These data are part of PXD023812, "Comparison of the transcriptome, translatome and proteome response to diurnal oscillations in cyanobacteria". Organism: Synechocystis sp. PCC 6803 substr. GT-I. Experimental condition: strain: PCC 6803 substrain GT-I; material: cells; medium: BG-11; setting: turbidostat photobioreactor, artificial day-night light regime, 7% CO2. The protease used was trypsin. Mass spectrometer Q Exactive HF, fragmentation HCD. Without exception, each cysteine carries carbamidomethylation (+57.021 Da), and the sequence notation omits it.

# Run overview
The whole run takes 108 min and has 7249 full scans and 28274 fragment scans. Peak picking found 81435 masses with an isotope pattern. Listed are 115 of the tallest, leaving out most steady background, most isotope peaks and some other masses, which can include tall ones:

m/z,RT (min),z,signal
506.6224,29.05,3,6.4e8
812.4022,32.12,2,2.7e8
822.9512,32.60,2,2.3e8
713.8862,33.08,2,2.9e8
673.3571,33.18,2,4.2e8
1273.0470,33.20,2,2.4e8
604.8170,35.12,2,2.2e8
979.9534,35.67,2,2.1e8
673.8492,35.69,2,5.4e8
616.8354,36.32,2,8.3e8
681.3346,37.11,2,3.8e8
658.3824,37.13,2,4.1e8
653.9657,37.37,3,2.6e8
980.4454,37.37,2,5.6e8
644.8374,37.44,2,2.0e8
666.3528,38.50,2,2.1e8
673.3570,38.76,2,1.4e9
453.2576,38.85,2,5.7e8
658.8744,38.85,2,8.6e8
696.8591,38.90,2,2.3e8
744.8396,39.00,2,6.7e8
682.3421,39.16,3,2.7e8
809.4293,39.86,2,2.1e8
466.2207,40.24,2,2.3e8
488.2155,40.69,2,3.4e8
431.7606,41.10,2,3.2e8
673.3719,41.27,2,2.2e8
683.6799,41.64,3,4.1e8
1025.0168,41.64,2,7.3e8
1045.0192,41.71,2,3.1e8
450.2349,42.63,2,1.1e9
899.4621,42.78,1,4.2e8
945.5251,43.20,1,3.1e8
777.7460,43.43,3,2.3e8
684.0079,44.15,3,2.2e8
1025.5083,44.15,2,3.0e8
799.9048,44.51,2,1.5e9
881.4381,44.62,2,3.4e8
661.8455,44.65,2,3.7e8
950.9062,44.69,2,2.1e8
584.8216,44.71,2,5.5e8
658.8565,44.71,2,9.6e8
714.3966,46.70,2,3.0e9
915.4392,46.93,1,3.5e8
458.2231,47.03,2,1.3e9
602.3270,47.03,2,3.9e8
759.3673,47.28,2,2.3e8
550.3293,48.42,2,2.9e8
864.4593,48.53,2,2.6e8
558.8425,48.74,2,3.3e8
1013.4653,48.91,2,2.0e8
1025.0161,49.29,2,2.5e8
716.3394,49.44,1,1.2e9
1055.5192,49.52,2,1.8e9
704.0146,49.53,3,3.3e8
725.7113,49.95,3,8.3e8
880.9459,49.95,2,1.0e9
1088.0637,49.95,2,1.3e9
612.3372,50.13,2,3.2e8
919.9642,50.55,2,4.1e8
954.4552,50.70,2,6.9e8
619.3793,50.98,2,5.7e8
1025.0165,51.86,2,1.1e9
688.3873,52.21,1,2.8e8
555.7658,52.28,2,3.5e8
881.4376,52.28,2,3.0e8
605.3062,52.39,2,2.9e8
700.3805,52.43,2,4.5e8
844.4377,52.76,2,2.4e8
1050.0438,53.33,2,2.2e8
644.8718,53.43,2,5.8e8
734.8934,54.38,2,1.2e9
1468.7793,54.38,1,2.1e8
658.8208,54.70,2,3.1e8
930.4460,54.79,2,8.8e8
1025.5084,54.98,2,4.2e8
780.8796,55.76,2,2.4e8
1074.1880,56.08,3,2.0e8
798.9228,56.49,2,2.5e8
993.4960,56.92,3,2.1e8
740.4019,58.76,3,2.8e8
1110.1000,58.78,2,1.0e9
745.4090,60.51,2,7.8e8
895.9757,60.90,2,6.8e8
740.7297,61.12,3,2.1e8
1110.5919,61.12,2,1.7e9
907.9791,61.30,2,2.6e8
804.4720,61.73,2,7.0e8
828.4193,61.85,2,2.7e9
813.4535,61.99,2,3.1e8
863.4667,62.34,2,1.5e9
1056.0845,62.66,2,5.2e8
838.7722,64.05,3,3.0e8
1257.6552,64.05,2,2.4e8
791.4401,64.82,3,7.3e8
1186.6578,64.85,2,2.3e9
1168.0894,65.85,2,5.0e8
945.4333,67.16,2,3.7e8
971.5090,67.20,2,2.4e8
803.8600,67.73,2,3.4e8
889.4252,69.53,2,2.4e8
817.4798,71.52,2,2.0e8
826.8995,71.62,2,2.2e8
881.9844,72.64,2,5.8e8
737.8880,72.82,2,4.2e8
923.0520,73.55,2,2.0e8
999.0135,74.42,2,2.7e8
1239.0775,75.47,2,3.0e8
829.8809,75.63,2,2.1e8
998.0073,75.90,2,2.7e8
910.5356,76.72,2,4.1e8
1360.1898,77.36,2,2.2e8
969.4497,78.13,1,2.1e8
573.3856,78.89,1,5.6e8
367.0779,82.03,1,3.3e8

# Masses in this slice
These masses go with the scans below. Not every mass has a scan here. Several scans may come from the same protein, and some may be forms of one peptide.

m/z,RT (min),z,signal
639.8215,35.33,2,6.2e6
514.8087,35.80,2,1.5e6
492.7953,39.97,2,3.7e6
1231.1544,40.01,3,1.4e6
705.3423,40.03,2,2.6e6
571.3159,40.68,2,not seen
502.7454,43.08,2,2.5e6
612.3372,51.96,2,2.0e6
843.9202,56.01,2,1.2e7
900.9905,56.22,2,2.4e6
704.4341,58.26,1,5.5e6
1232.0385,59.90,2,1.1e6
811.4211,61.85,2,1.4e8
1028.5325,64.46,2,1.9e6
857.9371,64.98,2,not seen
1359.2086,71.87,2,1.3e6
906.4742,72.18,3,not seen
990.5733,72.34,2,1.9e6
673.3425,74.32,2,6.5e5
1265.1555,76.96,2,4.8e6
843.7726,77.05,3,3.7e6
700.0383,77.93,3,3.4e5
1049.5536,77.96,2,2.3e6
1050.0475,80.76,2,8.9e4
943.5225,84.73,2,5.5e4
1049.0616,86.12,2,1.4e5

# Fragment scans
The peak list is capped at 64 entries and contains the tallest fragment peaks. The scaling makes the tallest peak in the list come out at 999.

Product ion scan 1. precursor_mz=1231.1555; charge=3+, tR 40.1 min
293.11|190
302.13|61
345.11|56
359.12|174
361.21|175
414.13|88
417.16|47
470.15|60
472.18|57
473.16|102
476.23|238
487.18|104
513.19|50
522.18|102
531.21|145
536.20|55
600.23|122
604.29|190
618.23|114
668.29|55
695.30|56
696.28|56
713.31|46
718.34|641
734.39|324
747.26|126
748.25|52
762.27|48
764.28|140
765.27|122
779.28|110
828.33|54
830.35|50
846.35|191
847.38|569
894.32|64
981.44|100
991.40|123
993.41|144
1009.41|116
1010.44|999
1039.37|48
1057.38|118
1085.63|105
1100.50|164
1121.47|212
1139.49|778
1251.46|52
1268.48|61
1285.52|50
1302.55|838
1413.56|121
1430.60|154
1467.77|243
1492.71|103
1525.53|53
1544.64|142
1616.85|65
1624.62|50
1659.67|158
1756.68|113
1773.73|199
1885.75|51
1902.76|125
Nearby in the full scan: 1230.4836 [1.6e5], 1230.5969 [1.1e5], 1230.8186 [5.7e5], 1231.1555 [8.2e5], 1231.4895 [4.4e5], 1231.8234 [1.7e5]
Explained peaks:
internal YE: 293.11
b3: 302.13
internal DDN: 345.11
internal QDD: 359.12
y3: 361.21
b4: 417.16
internal NDNQ: 472.18
internal ENDN: 473.16
y4: 476.23
internal QDDQ: 487.18
b5-H2O: 513.19
internal DDQY: 522.18
b5: 531.21
internal DYEQ: 536.20
b6-H2O: 600.23
y5: 604.29
b6: 618.23
b7-H2O: 713.31
y6: 718.34
b8-H2O: 828.33
b8: 846.35
y7: 847.38
b9-H2O: 991.40
y8-NH3: 993.41
b9: 1009.41
y8: 1010.44
y9-H2O: 1121.47
y9: 1139.49
y10-NH3: 1285.52
y10: 1302.55
y11: 1430.60
y12: 1544.64
b14: 1624.62
y13: 1659.67
y14-NH3: 1756.68
y14: 1773.73
y15-NH3: 1885.75
y15: 1902.76
Putative peptide: SVDDNSLDYEQDDQYENDNQYEYENQDDVK as its M+2 isotope - very strong

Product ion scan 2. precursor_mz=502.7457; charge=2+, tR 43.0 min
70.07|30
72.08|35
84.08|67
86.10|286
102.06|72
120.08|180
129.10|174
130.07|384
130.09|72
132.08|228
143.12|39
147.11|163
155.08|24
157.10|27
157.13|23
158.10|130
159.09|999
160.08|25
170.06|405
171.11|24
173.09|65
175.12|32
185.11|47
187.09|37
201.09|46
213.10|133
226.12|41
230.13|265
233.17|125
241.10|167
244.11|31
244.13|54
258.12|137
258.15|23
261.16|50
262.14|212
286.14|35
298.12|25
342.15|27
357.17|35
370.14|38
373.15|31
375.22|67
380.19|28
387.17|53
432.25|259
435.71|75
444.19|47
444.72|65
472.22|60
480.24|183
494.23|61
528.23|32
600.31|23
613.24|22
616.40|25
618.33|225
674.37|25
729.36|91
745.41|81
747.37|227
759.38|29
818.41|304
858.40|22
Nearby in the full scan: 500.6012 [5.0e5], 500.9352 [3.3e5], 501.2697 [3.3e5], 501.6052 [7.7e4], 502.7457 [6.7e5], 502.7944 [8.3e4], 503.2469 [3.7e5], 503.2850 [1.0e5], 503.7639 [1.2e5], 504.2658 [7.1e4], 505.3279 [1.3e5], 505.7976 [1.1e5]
Explained peaks:
immonium K-NH3: 84.08
immonium L/I: 86.10
immonium E: 102.06
y1-H2O: 129.10
y1-NH3: 130.09
internal GL-CO: 143.12
y1: 147.11
immonium W: 159.09
internal GL: 171.11
internal AE-CO: 173.09
internal AE: 201.09
a2: 230.13
internal WG: 244.11
y2-H2O: 244.13
b2: 258.12
y2: 262.14
internal GLD: 286.14
internal EWG: 373.15
y3: 375.22
b3: 387.17
y4: 432.25
internal AEWG: 444.19
internal WGLD: 472.22
parent-NH3^2+: 494.23
y5-H2O: 600.31
y5: 618.33
y6-H2O: 729.36
y6: 747.37
y7: 818.41
Putative peptide: WAEWGLDK - very strong

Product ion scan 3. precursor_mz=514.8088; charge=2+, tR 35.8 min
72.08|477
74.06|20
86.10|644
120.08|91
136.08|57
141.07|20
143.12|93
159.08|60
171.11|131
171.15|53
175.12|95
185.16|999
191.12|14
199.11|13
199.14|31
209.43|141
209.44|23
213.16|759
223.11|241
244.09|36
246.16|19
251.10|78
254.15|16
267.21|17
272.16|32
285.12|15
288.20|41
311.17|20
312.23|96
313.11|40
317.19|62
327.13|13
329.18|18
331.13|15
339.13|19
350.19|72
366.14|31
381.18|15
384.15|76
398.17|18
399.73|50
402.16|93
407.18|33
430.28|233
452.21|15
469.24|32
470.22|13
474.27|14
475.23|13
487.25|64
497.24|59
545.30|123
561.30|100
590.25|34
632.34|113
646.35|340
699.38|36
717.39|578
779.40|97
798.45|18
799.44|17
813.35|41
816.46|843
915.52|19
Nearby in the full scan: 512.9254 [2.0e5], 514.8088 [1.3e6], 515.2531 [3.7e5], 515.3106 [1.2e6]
Explained peaks:
immonium V: 72.08
immonium T: 74.06
immonium L/I: 86.10
internal VA-CO: 143.12
internal VA: 171.11
internal VV-CO: 171.15
y1: 175.12
a2: 185.16
internal VV: 199.14
b2: 213.16
y2: 246.16
internal VAT-H2O: 254.15
internal VAT: 272.16
b3: 312.23
y3: 317.19
y7-H2O^2+: 350.19
y8-H2O^2+: 399.73
y4: 430.28
y5: 545.30
y6: 646.35
y7-H2O: 699.38
y7: 717.39
y8-H2O: 798.45
y8: 816.46
y9: 915.52
Putative peptide: LVVATDIAAR - very strong

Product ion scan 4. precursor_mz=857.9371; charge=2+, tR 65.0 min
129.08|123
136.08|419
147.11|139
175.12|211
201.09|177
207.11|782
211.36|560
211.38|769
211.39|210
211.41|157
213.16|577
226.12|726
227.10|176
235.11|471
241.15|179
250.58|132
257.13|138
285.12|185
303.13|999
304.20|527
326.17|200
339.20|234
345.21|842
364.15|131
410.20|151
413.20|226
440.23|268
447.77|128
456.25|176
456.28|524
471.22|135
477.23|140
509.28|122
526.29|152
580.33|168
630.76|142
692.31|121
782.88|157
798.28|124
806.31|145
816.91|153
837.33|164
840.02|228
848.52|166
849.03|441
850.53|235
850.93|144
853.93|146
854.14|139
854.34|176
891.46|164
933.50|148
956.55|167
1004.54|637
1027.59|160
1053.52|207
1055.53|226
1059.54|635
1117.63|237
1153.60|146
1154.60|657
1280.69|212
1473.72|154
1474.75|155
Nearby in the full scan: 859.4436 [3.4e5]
Explained peaks:
immonium Y: 136.08
y1: 147.11
a2: 207.11
b2: 235.11
y3: 345.21
internal AEY: 364.15
y4-H2O: 456.25
internal AEYL: 477.23
y8: 933.50
y9: 1004.54
y10: 1117.63
y11: 1280.69
Putative peptide: SFAEYLAQFALEPTK - very strong

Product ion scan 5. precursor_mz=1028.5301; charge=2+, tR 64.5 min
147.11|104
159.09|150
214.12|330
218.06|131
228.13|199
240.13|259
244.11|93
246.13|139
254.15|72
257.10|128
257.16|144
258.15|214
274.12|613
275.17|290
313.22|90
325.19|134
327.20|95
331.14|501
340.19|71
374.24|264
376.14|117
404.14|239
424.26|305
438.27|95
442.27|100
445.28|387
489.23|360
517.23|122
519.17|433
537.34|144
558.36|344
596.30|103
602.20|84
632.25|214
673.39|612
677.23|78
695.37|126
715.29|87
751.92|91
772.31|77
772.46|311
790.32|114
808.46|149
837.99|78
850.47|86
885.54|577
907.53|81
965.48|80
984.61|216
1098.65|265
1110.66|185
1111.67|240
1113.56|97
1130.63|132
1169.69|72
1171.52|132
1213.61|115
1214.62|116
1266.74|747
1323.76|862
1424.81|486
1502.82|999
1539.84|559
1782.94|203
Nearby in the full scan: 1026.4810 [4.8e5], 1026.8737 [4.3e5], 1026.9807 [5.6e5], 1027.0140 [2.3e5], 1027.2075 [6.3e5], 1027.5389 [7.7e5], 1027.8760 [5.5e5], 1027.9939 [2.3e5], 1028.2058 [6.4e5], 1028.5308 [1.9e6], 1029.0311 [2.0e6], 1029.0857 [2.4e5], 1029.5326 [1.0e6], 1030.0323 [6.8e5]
Explained peaks:
y1: 147.11
immonium W: 159.09
internal NV: 214.12
internal CG: 218.06
internal GW: 244.11
a2: 246.13
y2-H2O: 257.16
y2-NH3: 258.15
b2: 274.12
y2: 275.17
internal NVL: 327.20
b3: 331.14
y3: 374.24
internal CGW: 404.14
y4: 445.28
a4: 489.23
b4: 517.23
internal CGWD: 519.17
y5: 558.36
b5: 632.25
y6: 673.39
b6-H2O: 715.29
b7-H2O: 772.31
y7: 772.46
b7: 790.32
y8: 885.54
y9: 984.61
y10: 1098.65
y11: 1169.69
b11: 1171.52
y12: 1266.74
y13: 1323.76
y14: 1424.81
y15: 1539.84
y17: 1782.94
Putative peptide: ICGWDTGPANVLVDLAVQK - very strong
Another precursor seems to contribute: VAGLTIPELNQILVSQYAK [z=2] - b3 228.13, b5 442.27, y5 596.30, y6 695.37, y7 808.46, y13 1502.82

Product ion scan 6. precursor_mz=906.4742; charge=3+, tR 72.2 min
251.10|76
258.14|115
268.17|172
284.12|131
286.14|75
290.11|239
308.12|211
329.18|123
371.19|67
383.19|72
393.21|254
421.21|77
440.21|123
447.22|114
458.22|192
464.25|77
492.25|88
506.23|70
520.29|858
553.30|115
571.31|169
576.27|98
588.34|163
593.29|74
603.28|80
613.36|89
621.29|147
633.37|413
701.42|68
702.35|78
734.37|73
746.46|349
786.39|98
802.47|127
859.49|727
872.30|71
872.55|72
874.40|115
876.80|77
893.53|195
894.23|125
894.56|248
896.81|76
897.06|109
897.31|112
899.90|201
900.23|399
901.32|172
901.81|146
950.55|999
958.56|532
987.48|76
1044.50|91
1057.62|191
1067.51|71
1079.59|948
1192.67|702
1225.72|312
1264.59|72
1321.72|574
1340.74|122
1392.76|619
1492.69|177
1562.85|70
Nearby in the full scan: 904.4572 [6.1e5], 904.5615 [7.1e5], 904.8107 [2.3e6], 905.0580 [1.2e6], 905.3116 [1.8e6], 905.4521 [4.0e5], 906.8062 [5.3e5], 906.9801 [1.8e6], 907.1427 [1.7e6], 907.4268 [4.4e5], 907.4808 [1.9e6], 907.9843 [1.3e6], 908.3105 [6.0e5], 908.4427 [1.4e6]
Explained peaks:
b3: 258.14
internal PAV: 268.17
internal DPA: 284.12
internal GDL: 286.14
internal QEI: 371.19
internal GIDP: 383.19
b5-H2O: 440.21
b5: 458.22
b6-H2O: 553.30
b6: 571.31
y5: 588.34
y12^2+: 613.36
y6: 701.42
b7: 702.35
y7: 802.47
y8: 859.49
b9: 874.40
y9: 958.56
b10: 987.48
b11: 1044.50
y10: 1057.62
y12: 1225.72
b13: 1264.59
y13: 1340.74
b15: 1492.69
Putative peptide: LSGEALMGDLGYGIDPAVVGTIAQEIK - very strong

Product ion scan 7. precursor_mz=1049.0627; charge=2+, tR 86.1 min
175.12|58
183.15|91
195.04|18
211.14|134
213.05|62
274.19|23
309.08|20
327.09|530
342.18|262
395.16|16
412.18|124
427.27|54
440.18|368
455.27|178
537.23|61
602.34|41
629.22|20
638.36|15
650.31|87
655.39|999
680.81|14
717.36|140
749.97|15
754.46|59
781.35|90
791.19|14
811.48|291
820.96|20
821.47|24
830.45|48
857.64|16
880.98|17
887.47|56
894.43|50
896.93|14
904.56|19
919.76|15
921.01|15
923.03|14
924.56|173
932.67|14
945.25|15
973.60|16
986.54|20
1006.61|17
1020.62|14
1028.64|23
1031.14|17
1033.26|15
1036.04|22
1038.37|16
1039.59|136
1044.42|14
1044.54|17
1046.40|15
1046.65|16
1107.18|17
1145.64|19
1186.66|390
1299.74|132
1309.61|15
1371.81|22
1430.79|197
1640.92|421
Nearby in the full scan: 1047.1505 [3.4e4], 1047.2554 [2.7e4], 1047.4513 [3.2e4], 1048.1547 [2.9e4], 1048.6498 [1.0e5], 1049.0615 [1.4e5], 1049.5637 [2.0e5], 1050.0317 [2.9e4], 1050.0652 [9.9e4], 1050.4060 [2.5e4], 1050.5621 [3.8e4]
Explained peaks:
y1: 175.12
internal IP-CO: 183.15
internal IP: 211.14
b2-NH3: 213.05
y2: 274.19
b3-NH3: 327.09
internal PIM: 342.18
b4-NH3: 440.18
internal IPIM: 455.27
b5-NH3: 537.23
internal PIMIF: 602.34
y6-NH3: 638.36
b6-NH3: 650.31
y6: 655.39
internal PIMIFD: 717.36
y7: 754.46
b7-NH3: 781.35
y8: 811.48
y15^2+: 820.96
y15^2+ iso1: 821.47
b8-NH3: 894.43
y9: 924.56
y10: 1039.59
y11: 1186.66
y12: 1299.74
y13: 1430.79
y15: 1640.92
Putative peptide: DNNIPIMIFDLGVPGNIVR - very strong

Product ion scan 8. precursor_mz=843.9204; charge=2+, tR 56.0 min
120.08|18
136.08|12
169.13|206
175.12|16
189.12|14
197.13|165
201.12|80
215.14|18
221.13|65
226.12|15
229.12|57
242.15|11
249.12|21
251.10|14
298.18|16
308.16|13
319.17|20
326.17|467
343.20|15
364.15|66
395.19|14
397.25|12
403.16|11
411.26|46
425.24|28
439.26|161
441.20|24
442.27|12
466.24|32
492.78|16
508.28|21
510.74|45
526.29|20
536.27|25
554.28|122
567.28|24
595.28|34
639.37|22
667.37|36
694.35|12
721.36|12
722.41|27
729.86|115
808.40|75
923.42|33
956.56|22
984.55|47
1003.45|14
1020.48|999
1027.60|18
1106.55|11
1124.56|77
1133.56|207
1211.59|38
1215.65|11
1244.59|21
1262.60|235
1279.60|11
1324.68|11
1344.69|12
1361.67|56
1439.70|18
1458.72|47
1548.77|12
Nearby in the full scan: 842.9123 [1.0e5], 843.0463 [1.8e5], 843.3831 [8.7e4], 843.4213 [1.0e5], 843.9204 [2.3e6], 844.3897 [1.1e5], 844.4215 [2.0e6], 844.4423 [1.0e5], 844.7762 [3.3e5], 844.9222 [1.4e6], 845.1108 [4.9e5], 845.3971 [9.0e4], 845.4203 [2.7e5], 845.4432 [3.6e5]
Explained peaks:
immonium F: 120.08
internal PV-CO: 169.13
y1: 175.12
internal PV: 197.13
a2: 201.12
b2: 229.12
a3: 298.18
b3-H2O: 308.16
y3: 319.17
b3: 326.17
internal EFS: 364.15
a4: 397.25
b4: 425.24
internal LPVE: 439.26
y4: 466.24
y9^2+: 510.74
a5: 526.29
b5-H2O: 536.27
b5: 554.28
y10^2+: 567.28
y5: 595.28
a6: 639.37
b6: 667.37
y6: 694.35
y13^2+: 729.86
y7: 808.40
y8: 923.42
y9-NH3: 1003.45
y9: 1020.48
y10: 1133.56
y11-H2O: 1244.59
y11: 1262.60
y12: 1361.67
y13: 1458.72
Putative peptide: DLPVELPDNVEFSGR - very strong

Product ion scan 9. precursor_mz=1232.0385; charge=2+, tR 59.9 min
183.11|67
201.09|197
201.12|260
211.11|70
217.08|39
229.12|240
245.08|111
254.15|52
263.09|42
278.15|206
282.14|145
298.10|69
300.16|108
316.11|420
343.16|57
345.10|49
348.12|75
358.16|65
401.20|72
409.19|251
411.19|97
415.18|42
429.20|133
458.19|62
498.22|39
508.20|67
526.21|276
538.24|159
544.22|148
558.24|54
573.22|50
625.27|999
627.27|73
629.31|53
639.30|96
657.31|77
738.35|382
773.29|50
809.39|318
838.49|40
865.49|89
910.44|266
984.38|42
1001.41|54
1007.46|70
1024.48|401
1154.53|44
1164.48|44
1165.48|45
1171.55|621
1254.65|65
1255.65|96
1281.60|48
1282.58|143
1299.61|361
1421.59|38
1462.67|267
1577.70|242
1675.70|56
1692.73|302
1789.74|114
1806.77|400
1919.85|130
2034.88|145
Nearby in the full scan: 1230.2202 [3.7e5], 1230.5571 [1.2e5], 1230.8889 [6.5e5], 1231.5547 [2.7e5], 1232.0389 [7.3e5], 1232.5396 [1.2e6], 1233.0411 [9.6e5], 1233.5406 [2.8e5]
Explained peaks:
internal AE: 201.09
a2: 201.12
b2-H2O: 211.11
internal SE: 217.08
b2: 229.12
internal ED: 245.08
internal MM: 263.09
y2: 278.15
b3-H2O: 282.14
internal AED-H2O: 298.10
b3: 300.16
internal AED: 316.11
internal DLN: 343.16
internal NDD: 345.10
internal SEM: 348.12
internal EDL: 358.16
a4: 401.20
y3: 409.19
b4-H2O: 411.19
internal VAED: 415.18
b4: 429.20
internal DLND: 458.19
b5-H2O: 526.21
y4: 538.24
b5: 544.22
y5: 625.27
a6: 629.31
b6-H2O: 639.30
b6: 657.31
y6: 738.35
y7: 809.39
y8: 910.44
b9-NH3: 984.38
b9: 1001.41
y9-NH3: 1007.46
y9: 1024.48
y10-NH3: 1154.53
b10: 1164.48
b10 iso1: 1165.48
y10: 1171.55
y11-H2O: 1281.60
y11-NH3: 1282.58
y11: 1299.61
b12-H2O: 1421.59
y12: 1462.67
y13: 1577.70
y14-NH3: 1675.70
y14: 1692.73
y15-NH3: 1789.74
y15: 1806.77
y16: 1919.85
y17: 2034.88
Putative peptide: EVAEDLNDDYQFNTAISEMMK - very strong

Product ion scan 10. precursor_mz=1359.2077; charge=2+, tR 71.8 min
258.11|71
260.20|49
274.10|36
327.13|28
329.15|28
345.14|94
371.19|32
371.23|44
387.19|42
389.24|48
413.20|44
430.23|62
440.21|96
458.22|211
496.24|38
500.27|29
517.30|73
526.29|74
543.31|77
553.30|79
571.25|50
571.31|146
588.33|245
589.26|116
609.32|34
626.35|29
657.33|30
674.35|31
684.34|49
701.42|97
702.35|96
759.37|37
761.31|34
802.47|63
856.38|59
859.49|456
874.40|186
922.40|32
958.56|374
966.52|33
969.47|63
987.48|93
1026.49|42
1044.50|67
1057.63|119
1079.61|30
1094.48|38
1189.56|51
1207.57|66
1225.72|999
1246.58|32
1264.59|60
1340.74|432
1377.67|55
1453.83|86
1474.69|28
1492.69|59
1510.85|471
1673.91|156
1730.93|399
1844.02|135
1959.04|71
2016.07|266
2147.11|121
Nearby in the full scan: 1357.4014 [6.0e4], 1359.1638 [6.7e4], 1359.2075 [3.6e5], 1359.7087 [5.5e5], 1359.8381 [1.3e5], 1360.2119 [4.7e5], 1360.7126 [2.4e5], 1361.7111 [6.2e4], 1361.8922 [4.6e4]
The same neutral mass as scan 6, in a different charge state and at about the same time. Recurring here: that scan's y5, y6, y7, y8, y9, y10, y12 and y13.
Explained peaks:
internal QE: 258.11
y2: 260.20
internal SGE: 274.10
internal AQE: 329.15
internal SGEA: 345.14
internal QEI: 371.19
y3-H2O: 371.23
b4: 387.19
y3: 389.24
a5: 430.23
b5-H2O: 440.21
b5: 458.22
y4-NH3: 500.27
y4: 517.30
a6: 543.31
b6-H2O: 553.30
b6: 571.31
y5: 588.33
a7: 674.35
b7-H2O: 684.34
y6: 701.42
b7: 702.35
b8: 759.37
y7: 802.47
y8: 859.49
b9: 874.40
y9: 958.56
b10-H2O: 969.47
b10: 987.48
b11-H2O: 1026.49
b11: 1044.50
y10: 1057.63
b12-H2O: 1189.56
b12: 1207.57
y12: 1225.72
b13-H2O: 1246.58
b13: 1264.59
y13: 1340.74
b14: 1377.67
y14: 1453.83
b15-H2O: 1474.69
b15: 1492.69
y15: 1510.85
y16: 1673.91
y17: 1730.93
y18: 1844.02
y19: 1959.04
y20: 2016.07
y21: 2147.11
Putative peptide: LSGEALMGDLGYGIDPAVVGTIAQEIK - very strong

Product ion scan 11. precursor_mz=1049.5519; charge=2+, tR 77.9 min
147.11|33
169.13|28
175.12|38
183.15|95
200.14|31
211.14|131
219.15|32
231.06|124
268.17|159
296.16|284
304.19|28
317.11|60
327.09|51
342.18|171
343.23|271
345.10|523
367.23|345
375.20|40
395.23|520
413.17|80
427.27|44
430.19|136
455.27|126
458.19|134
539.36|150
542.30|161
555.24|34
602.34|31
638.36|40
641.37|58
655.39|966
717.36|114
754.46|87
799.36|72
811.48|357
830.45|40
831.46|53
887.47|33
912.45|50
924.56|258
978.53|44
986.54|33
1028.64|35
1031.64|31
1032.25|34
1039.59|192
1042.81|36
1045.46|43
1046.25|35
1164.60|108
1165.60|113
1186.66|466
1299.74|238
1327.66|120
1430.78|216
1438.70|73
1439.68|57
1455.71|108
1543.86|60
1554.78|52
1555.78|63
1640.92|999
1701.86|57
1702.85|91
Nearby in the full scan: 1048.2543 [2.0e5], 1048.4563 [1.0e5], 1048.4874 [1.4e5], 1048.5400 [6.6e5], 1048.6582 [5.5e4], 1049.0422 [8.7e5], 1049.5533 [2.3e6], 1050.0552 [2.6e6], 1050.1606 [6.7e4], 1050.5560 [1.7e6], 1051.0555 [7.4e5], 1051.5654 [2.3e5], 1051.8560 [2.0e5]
Against scan 7, this peptide measures about 0.98 Da heavier. Recurring here: scan 7's y7, y8, y9, y10, y11, y12, y13 and y15.
Explained peaks:
y1: 175.12
internal IP-CO: 183.15
internal IP: 211.14
b2: 231.06
a3: 317.11
b3-H2O: 327.09
internal PIM: 342.18
b3: 345.10
internal LGVP: 367.23
a4: 430.19
internal IPIM: 455.27
b4: 458.19
b5: 555.24
internal PIMIF: 602.34
y6-NH3: 638.36
y12-H2O^2+: 641.37
y6: 655.39
internal PIMIFD: 717.36
y7: 754.46
b7: 799.36
y8: 811.48
b8: 912.45
y9: 924.56
y10: 1039.59
y11: 1186.66
y12: 1299.74
y13: 1430.78
y14: 1543.86
y15: 1640.92
Putative peptide: DN[+0.9840]NIPIMIFDLGVPGNIVR - strong

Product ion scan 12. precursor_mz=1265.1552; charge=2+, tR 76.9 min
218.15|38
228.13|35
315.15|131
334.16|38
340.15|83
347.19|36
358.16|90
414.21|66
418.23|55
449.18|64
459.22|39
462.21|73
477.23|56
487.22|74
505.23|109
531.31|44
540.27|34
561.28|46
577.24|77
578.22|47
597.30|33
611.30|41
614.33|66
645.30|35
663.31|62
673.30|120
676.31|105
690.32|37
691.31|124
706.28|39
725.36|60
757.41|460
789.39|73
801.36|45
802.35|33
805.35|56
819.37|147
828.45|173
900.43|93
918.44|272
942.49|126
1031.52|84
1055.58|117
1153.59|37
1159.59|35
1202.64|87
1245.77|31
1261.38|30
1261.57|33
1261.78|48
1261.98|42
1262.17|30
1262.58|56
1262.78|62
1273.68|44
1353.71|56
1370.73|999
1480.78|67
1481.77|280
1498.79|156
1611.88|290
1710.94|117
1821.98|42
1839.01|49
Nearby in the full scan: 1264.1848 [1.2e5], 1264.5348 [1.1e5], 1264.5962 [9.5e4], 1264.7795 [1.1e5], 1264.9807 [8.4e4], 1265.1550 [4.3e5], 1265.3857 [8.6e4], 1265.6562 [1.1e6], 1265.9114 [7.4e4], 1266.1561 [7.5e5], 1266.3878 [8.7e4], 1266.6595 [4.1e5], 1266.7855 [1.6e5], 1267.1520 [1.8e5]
Explained peaks:
y2: 218.15
internal QV: 228.13
internal WQ: 315.15
internal FW: 334.16
b3-H2O: 340.15
y3: 347.19
b3: 358.16
internal WQV: 414.21
y4: 418.23
internal DFW: 449.18
internal FWQ: 462.21
a4: 477.23
b4-H2O: 487.22
b4: 505.23
y5: 531.31
internal PELAE: 540.27
internal FWQV: 561.28
internal DFWQ: 577.24
internal PELAEA: 611.30
internal PAFLNA: 614.33
a5: 663.31
b5-H2O: 673.30
b5: 691.31
y7: 757.41
b6-H2O: 801.36
b6: 819.37
y8: 828.45
b7-H2O: 900.43
b7: 918.44
y9: 942.49
b8: 1031.52
y10: 1055.58
b9: 1159.59
y11: 1202.64
y12: 1273.68
y13-NH3: 1353.71
y13: 1370.73
y14-H2O: 1480.78
y14-NH3: 1481.77
y14: 1498.79
y15: 1611.88
y16: 1710.94
y17-NH3: 1821.98
y17: 1839.01
Putative peptide: EIDFWQVIQPAFLNAPELAEAK - very strong

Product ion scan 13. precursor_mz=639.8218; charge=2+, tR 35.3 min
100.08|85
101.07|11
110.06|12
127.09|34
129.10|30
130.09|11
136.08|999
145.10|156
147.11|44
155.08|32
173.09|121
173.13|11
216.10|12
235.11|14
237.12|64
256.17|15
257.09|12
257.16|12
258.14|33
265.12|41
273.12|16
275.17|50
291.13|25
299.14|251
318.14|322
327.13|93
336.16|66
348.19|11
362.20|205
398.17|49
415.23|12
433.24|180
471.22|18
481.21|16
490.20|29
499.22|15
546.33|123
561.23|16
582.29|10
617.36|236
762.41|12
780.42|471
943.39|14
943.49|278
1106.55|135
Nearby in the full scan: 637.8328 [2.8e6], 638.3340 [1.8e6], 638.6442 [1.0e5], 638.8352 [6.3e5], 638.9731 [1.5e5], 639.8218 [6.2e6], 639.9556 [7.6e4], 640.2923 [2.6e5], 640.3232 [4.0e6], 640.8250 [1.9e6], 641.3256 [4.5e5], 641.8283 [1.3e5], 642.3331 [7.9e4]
Explained peaks:
immonium Q: 101.07
y1-H2O: 129.10
y1-NH3: 130.09
immonium Y: 136.08
a2: 145.10
y1: 147.11
b2-H2O: 155.08
b2: 173.09
internal SQ: 216.10
internal YA: 235.11
internal TY-CO: 237.12
internal ALA: 256.17
y2-H2O: 257.16
y2-NH3: 258.14
internal TY: 265.12
y2: 275.17
internal YY-CO: 299.14
b3-H2O: 318.14
internal YY: 327.13
b3: 336.16
internal YAL: 348.19
y3: 362.20
internal YYA: 398.17
y4-H2O: 415.23
y4: 433.24
a4: 471.22
b4-H2O: 481.21
internal YYY: 490.20
b4: 499.22
y5: 546.33
internal YYYA: 561.23
y6: 617.36
y7-H2O: 762.41
y7: 780.42
y8: 943.49
y9: 1106.55
Putative peptide: ATYYYALASQK - very strong

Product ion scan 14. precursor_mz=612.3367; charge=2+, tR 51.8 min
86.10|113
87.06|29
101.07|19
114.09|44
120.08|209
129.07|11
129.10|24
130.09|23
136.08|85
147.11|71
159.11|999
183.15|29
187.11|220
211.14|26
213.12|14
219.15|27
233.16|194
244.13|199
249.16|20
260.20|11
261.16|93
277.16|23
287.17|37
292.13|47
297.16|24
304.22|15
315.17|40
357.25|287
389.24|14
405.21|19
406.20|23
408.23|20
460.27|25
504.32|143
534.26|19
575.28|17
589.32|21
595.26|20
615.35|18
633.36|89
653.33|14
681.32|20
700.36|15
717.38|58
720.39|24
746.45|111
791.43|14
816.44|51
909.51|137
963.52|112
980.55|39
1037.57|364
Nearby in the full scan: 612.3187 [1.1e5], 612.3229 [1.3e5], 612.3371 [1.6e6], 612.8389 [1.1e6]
Explained peaks:
immonium L/I: 86.10
internal GA-CO: 101.07
immonium F: 120.08
internal GA: 129.07
y1-H2O: 129.10
y1-NH3: 130.09
immonium Y: 136.08
y1: 147.11
a2: 159.11
internal PI-CO: 183.15
b2: 187.11
internal PI: 211.14
b3: 244.13
internal YL-CO: 249.16
y2: 260.20
internal YL: 277.16
a4: 287.17
internal GAY: 292.13
b4-H2O: 297.16
b4: 315.17
y3: 357.25
internal GAYL: 405.21
internal YLE: 406.20
y4: 504.32
y5-H2O: 615.35
y5: 633.36
y6: 746.45
y7: 909.51
y8-NH3: 963.52
y8: 980.55
y9: 1037.57
Putative peptide: SVGAYLEFPIK - very strong
Another precursor seems to contribute: FLFVQEAIEK [z=2] - b2 261.16, y3 389.24, b3 408.23, y4 460.27, y5 589.32, y6 717.38, y7 816.44

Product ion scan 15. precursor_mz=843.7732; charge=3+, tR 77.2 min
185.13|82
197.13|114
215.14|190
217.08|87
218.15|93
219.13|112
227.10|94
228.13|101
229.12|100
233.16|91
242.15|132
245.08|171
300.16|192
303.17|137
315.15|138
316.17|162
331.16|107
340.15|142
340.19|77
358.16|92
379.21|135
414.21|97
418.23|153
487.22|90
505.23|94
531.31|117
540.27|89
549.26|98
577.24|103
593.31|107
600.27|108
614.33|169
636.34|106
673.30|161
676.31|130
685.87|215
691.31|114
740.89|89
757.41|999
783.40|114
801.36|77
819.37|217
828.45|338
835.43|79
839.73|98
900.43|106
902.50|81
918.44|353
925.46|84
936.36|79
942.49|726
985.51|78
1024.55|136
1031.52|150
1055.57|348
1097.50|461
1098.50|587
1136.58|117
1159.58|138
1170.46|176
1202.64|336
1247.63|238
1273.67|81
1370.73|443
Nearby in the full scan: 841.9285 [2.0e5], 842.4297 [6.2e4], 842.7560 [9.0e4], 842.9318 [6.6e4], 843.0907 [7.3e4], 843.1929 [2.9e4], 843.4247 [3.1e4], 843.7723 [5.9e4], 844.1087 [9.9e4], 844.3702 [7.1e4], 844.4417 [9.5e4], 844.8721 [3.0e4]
Same neutral mass as scan 12, at another charge and at about the same time. Shared peaks include scan 12's y5, y7, y8, y9, y10, y11, y12 and y13.
Explained peaks:
internal LA: 185.13
a2: 215.14
y2: 218.15
internal PE: 227.10
internal QV: 228.13
internal ID: 229.12
internal IQ: 242.15
internal WQ: 315.15
internal PAF: 316.17
b3-H2O: 340.15
internal PEL: 340.19
b3: 358.16
y7^2+: 379.21
internal WQV: 414.21
y4: 418.23
b4-H2O: 487.22
b4: 505.23
y5: 531.31
internal PELAE: 540.27
internal DFWQ: 577.24
y11-NH3^2+: 593.31
internal PAFLNA: 614.33
b5-H2O: 673.30
y13^2+: 685.87
b5: 691.31
y14-H2O^2+: 740.89
y7: 757.41
b6-H2O: 801.36
b6: 819.37
y8: 828.45
b7-H2O: 900.43
b7: 918.44
y9-NH3: 925.46
y9: 942.49
b8: 1031.52
y10: 1055.57
b9: 1159.58
y11: 1202.64
y12: 1273.67
y13: 1370.73
Putative peptide: EIDFWQVIQPAFLNAPELAEAK - very strong

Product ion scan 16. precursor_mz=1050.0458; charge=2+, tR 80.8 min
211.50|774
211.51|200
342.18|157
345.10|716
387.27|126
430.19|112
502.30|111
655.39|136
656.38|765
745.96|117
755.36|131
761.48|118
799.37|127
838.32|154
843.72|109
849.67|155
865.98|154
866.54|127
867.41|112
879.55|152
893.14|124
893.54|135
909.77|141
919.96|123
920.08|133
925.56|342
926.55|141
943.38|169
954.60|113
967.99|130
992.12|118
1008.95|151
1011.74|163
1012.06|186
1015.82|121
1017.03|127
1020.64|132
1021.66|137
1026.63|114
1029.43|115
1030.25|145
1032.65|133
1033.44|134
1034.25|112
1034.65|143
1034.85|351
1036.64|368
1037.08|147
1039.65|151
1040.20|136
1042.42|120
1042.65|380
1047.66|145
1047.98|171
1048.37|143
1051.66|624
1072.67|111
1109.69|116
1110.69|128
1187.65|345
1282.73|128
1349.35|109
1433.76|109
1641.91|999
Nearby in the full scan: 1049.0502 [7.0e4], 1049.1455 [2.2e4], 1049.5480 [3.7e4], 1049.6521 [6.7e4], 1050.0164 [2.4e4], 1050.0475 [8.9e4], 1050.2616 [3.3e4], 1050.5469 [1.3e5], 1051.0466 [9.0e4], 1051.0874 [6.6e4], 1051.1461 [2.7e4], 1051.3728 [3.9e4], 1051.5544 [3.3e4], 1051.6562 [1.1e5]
Explained peaks:
internal PIM: 342.18
b3: 345.10
y3: 387.27
y4: 502.30
y6: 656.38
b7: 799.37
y9: 925.56
y11: 1187.65
y12-H2O: 1282.73
y15: 1641.91
Putative peptide: DNN[+0.9840]IPIMIFDLGVPGN[+0.9840]IVR - very weak; else DN[+0.9840]NIPIMIFDLGVPGN[+0.9840]IVR - very weak

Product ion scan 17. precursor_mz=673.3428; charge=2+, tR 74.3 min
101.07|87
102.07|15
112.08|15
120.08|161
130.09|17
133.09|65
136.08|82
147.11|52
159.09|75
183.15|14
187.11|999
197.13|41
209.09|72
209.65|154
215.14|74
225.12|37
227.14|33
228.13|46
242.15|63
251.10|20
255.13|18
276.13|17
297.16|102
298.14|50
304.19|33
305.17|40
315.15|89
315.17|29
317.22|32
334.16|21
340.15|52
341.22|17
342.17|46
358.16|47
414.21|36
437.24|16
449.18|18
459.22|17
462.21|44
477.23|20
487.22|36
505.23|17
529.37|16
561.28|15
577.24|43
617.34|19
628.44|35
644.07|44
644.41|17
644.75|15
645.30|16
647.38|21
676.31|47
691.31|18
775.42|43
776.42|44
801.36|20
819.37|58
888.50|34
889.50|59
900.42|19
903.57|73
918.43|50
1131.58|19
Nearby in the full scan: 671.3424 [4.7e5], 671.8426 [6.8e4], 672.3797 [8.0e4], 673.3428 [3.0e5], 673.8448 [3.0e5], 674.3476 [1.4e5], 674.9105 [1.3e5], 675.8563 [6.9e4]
Relative to scan 12, the neutral mass is about 1183.62 Da lighter. The peaks in common include that scan's b3, b4, b5, b6 and b7. Shifted by that mass: scan 12's y13 to 187.11 (y2 here), y14 to 315.17 (y3 here).
Explained peaks:
immonium Q: 101.07
immonium F: 120.08
immonium W: 159.09
y2: 187.11
a2: 215.14
b2-H2O: 225.12
internal QV: 228.13
internal IQ: 242.15
y3-H2O: 297.16
y3-NH3: 298.14
internal WQ: 315.15
y3: 315.17
internal FW: 334.16
b3-H2O: 340.15
internal QVI: 341.22
b3: 358.16
internal WQV: 414.21
internal DFW: 449.18
internal FWQ: 462.21
a4: 477.23
b4-H2O: 487.22
b4: 505.23
internal FWQV: 561.28
internal DFWQ: 577.24
b5: 691.31
b6-H2O: 801.36
b6: 819.37
b7-H2O: 900.42
b7: 918.43
Putative peptide: EIDFWQVIQPA - very strong

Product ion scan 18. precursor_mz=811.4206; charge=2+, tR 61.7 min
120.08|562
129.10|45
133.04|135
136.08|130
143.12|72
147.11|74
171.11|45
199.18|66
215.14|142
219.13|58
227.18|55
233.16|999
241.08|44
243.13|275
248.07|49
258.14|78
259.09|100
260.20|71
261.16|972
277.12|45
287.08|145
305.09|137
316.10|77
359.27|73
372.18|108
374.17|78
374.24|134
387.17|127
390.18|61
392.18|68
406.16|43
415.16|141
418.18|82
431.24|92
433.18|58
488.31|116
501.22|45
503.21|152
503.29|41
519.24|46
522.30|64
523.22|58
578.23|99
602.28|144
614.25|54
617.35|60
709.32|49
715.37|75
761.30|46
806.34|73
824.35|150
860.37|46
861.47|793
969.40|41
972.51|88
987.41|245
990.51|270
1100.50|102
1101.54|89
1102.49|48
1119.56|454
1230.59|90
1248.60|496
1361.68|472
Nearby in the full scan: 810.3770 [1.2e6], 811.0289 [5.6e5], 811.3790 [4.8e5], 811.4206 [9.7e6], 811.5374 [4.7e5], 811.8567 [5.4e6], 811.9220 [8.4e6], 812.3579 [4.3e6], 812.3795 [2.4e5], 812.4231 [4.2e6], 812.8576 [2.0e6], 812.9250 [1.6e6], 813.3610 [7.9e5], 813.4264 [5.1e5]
Explained peaks:
immonium F: 120.08
y1-H2O: 129.10
y1: 147.11
internal LL-CO: 199.18
internal LE-CO: 215.14
internal LL: 227.18
a2: 233.16
internal EE-H2O: 241.08
internal LE: 243.13
internal EE: 259.09
y2: 260.20
b2: 261.16
internal FE: 277.12
y3: 359.27
internal LEE: 372.18
internal EPF: 374.17
b3: 374.24
internal FEE: 406.16
y7^2+: 431.24
y4: 488.31
internal LEEE: 501.22
internal EEPF: 503.21
b4: 503.29
internal PFEEV: 602.28
y5: 617.35
internal PFEEVL: 715.37
y7: 861.47
y8-H2O: 972.51
y8: 990.51
y9-H2O: 1101.54
y9: 1119.56
y10-H2O: 1230.59
y10: 1248.60
y11: 1361.68
Putative peptide: FLLEEEPFEEVLK - very strong

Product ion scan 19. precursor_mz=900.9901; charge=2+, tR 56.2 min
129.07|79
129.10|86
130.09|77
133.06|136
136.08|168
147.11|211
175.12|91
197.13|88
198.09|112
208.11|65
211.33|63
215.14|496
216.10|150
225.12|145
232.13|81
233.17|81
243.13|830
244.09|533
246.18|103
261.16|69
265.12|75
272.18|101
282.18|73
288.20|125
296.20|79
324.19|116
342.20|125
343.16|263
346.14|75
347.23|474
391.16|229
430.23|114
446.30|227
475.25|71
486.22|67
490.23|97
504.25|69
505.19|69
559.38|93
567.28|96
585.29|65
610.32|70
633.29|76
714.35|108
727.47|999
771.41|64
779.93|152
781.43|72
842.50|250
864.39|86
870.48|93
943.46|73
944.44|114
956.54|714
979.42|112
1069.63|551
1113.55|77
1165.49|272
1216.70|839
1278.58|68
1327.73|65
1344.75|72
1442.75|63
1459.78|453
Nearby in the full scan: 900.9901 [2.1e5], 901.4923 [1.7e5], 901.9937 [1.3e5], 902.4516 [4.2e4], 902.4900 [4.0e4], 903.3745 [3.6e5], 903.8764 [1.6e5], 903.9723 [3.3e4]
Explained peaks:
y1-H2O: 129.10
y1-NH3: 130.09
y1: 147.11
a2: 215.14
internal N[+0.9840]Q-CO: 216.10
b2-H2O: 225.12
internal FL-CO: 233.17
b2: 243.13
internal N[+0.9840]Q: 244.09
y2: 246.18
internal FL: 261.16
internal PAL: 282.18
b3-H2O: 324.19
b3: 342.20
internal VN[+0.9840]Q: 343.16
y3: 347.23
internal N[+0.9840]QF: 391.16
y4: 446.30
internal VN[+0.9840]QF: 490.23
internal N[+0.9840]QFL: 504.25
y5: 559.38
b5-H2O: 567.28
b5: 585.29
b6-H2O: 714.35
y7: 727.47
y14-NH3^2+: 771.41
y14^2+: 779.93
y8: 842.50
y9: 956.54
y10: 1069.63
y11: 1216.70
y12-NH3: 1327.73
y12: 1344.75
y13-NH3: 1442.75
y13: 1459.78
Putative peptide: ELVN[+0.9840]QFLNDPALVTVK - very strong

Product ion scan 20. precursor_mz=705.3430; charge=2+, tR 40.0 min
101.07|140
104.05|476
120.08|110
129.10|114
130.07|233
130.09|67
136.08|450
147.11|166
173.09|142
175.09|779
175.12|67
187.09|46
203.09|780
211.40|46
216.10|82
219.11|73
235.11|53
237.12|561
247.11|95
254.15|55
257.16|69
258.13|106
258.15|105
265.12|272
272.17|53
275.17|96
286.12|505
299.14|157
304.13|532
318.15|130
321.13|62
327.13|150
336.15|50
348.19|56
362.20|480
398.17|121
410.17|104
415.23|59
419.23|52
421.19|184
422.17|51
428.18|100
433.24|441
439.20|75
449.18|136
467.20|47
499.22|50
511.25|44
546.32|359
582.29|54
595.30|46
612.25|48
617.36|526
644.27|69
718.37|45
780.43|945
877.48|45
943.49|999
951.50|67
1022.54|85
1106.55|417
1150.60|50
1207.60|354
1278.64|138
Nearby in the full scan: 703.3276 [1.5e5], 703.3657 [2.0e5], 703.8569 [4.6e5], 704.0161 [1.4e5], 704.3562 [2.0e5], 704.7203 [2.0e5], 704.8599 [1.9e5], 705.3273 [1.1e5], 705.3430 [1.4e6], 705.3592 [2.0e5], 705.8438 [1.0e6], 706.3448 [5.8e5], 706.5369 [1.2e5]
Relative to scan 13, the neutral mass is about 131.04 Da heavier. Shared peaks include scan 13's y2, y3, y4, y5, y6, y7, y8 and y9. Moved by the same mass: scan 13's b2 to 304.13 (b3 here), b3 to 467.20 (b4 here).
Explained peaks:
immonium Q: 101.07
immonium M: 104.05
y1-H2O: 129.10
y1-NH3: 130.09
immonium Y: 136.08
y1: 147.11
internal AT: 173.09
a2: 175.09
b2: 203.09
internal SQ: 216.10
internal YA: 235.11
internal TY-CO: 237.12
internal TY-H2O: 247.11
y2-H2O: 257.16
y2-NH3: 258.15
internal TY: 265.12
y2: 275.17
b3-H2O: 286.12
internal YY-CO: 299.14
b3: 304.13
internal ATY-H2O: 318.15
internal YY: 327.13
internal ATY: 336.15
internal YAL: 348.19
y3: 362.20
internal YYA: 398.17
internal TYY-H2O: 410.17
y4-H2O: 415.23
internal YALA: 419.23
internal TYY: 428.18
y4: 433.24
a4: 439.20
b4-H2O: 449.18
b4: 467.20
internal ATYY: 499.22
internal YYAL: 511.25
y5: 546.32
y10-H2O^2+: 595.30
b5-H2O: 612.25
y6: 617.36
y7: 780.43
y8: 943.49
y9: 1106.55
y10: 1207.60
y11: 1278.64
Putative peptide: MATYYYALASQK - very strong

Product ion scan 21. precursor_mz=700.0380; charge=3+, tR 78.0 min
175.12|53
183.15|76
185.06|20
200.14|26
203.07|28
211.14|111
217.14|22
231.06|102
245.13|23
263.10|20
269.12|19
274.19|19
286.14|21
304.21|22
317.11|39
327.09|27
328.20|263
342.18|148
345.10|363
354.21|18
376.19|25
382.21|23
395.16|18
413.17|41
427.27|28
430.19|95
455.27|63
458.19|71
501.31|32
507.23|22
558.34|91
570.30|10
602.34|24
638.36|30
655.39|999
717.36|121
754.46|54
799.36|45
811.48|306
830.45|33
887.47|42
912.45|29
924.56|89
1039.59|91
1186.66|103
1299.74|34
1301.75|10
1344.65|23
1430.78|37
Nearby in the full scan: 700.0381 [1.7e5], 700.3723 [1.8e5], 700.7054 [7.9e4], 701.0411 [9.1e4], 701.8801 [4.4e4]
Same neutral mass as scan 11, in a different charge state and at about the same time. Recurring here: that scan's y6, y7, y8, y9, y10, y11, y12 and y13.
Explained peaks:
y1: 175.12
internal IP-CO: 183.15
a2: 203.07
internal IP: 211.14
internal IM-CO: 217.14
b2: 231.06
internal IM: 245.13
internal FD: 263.10
internal PGN: 269.12
y2: 274.19
internal DLG: 286.14
a3: 317.11
b3-H2O: 327.09
y6^2+: 328.20
internal PIM: 342.18
b3: 345.10
internal IFD: 376.19
internal PGNI: 382.21
a4: 430.19
internal IPIM: 455.27
b4: 458.19
y4: 501.31
internal MIFD: 507.23
y5: 558.34
internal PIMIF: 602.34
y6-NH3: 638.36
y6: 655.39
internal PIMIFD: 717.36
y7: 754.46
b7: 799.36
y8: 811.48
b8: 912.45
y9: 924.56
y10: 1039.59
y11: 1186.66
y12: 1299.74
b12: 1344.65
y13: 1430.78
Putative peptide: DN[+0.9840]NIPIMIFDLGVPGNIVR - strong

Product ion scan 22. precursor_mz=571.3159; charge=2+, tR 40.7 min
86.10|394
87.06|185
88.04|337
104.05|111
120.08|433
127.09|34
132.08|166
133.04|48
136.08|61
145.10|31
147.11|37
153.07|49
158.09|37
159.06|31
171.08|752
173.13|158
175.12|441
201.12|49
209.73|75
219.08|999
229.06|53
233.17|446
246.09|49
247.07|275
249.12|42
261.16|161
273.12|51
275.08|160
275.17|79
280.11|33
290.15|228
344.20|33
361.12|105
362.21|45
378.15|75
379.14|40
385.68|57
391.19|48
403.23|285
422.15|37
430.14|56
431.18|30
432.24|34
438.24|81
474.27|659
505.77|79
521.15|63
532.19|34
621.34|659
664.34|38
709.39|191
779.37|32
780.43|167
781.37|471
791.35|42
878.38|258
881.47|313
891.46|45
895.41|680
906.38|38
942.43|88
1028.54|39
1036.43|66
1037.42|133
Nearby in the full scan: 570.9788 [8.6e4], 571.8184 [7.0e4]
Explained peaks:
immonium L/I: 86.10
immonium F: 120.08
immonium Y: 136.08
y1: 147.11
y2-NH3: 201.12
a2: 233.17
b2: 261.16
y3: 275.17
b3-H2O: 344.20
b3: 362.21
y9-H2O^2+: 432.24
y4: 438.24
y10-H2O^2+: 505.77
y7: 709.39
y8: 780.43
y9: 881.47
y10: 1028.54
Putative peptide: LFTAGTLYGAK - very strong
Another precursor seems to contribute: DMNCFALDR [z=2] - y1 175.12, b2 247.07, y2 290.15, b3 361.12, y3 403.23, y4 474.27, b4 521.15, y5 621.34, y6 781.37, y7 895.41

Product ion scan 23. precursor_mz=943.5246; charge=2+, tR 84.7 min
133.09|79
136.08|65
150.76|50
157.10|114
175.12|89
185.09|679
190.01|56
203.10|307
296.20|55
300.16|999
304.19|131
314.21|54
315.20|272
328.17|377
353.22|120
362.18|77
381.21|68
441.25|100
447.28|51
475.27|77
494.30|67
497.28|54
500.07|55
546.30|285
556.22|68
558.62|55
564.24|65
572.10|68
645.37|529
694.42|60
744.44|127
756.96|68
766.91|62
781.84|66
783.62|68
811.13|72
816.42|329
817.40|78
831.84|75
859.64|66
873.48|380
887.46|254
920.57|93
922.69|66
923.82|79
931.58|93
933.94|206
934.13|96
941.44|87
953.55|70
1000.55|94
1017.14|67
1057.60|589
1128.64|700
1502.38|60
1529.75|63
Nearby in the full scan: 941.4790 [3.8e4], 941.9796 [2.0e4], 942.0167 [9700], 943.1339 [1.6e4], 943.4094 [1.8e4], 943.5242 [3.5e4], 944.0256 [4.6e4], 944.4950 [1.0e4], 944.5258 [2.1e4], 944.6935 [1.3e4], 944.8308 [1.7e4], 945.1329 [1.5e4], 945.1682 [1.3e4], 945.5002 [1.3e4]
Explained peaks:
y2-H2O: 185.09
y2: 203.10
y3: 300.16
internal ALAP: 353.22
b3: 362.18
b4: 475.27
b5: 546.30
b6: 645.37
b7: 744.44
b8: 873.48
b10: 1057.60
b11: 1128.64
Putative peptide: [-17.0265]-QLHIAVVEALAPFTIPSP - very strong

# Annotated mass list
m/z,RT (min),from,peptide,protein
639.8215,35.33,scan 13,ATYYYALASQK,slr1780
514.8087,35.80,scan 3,LVVATDIAAR,crhR
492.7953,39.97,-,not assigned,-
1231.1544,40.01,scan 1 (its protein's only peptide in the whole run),SVDDNSLDYEQDDQYENDNQYEYENQDDVK as its M+2 isotope,Slr0582 protein (Q55409) (rests on one peptide)
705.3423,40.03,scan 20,MATYYYALASQK,slr1780
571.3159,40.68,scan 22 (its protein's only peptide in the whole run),LFTAGTLYGAK,Slr8030 protein (Q6ZE62) (rests on one peptide)
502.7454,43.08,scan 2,WAEWGLDK,leuS
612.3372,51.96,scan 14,SVGAYLEFPIK,leuS
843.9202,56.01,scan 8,DLPVELPDNVEFSGR,leuS
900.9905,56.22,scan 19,ELVN[+0.9840]QFLNDPALVTVK,crhR
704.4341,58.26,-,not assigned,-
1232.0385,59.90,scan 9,EVAEDLNDDYQFNTAISEMMK,leuS
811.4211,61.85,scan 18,FLLEEEPFEEVLK,slr1780
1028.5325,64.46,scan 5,ICGWDTGPANVLVDLAVQK,anmK
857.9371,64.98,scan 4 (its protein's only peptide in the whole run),SFAEYLAQFALEPTK,ski2 (rests on one peptide)
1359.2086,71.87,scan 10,LSGEALMGDLGYGIDPAVVGTIAQEIK,pyrH
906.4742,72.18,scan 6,LSGEALMGDLGYGIDPAVVGTIAQEIK,pyrH
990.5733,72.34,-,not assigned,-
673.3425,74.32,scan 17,EIDFWQVIQPA,slr1780
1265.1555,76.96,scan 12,EIDFWQVIQPAFLNAPELAEAK,slr1780
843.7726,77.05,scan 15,EIDFWQVIQPAFLNAPELAEAK,slr1780
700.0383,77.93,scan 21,DN[+0.9840]NIPIMIFDLGVPGNIVR,pyrH
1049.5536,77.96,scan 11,DN[+0.9840]NIPIMIFDLGVPGNIVR,pyrH
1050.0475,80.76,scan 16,DNN[+0.9840]IPIMIFDLGVPGN[+0.9840]IVR (only a guess),"pyrH, if the peptide is right"
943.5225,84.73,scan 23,[-17.0265]-QLHIAVVEALAPFTIPSP,Circadian input-output histidine kinase CikA (P73035)
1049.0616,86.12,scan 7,DNNIPIMIFDLGVPGNIVR,pyrH

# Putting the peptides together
- Scans 2, 8, 9 and 14: 4 peptides of Leucine--tRNA ligase (leuS, P73274). These scans cover residues 18-25, 228-238, 453-467 and 722-742 of its 869 residues.
- Scans 3 and 19: 2 peptides of RNA helicase CrhR (crhR, Q55804). These scans cover residues 195-210 and 298-307 of its 492 residues.
- Scans 6, 7, 10, 11 and 21: 2 peptides of Uridylate kinase (pyrH, P74457). These scans cover residues 30-56 and 224-242 of its 260 residues. Scan 16 may belong here too.
- Scans 12, 13, 15, 17, 18 and 20: 5 peptides of Ycf54-like protein (slr1780, P72777). These scans cover residues 28-52 and 64-85 of its 133 residues.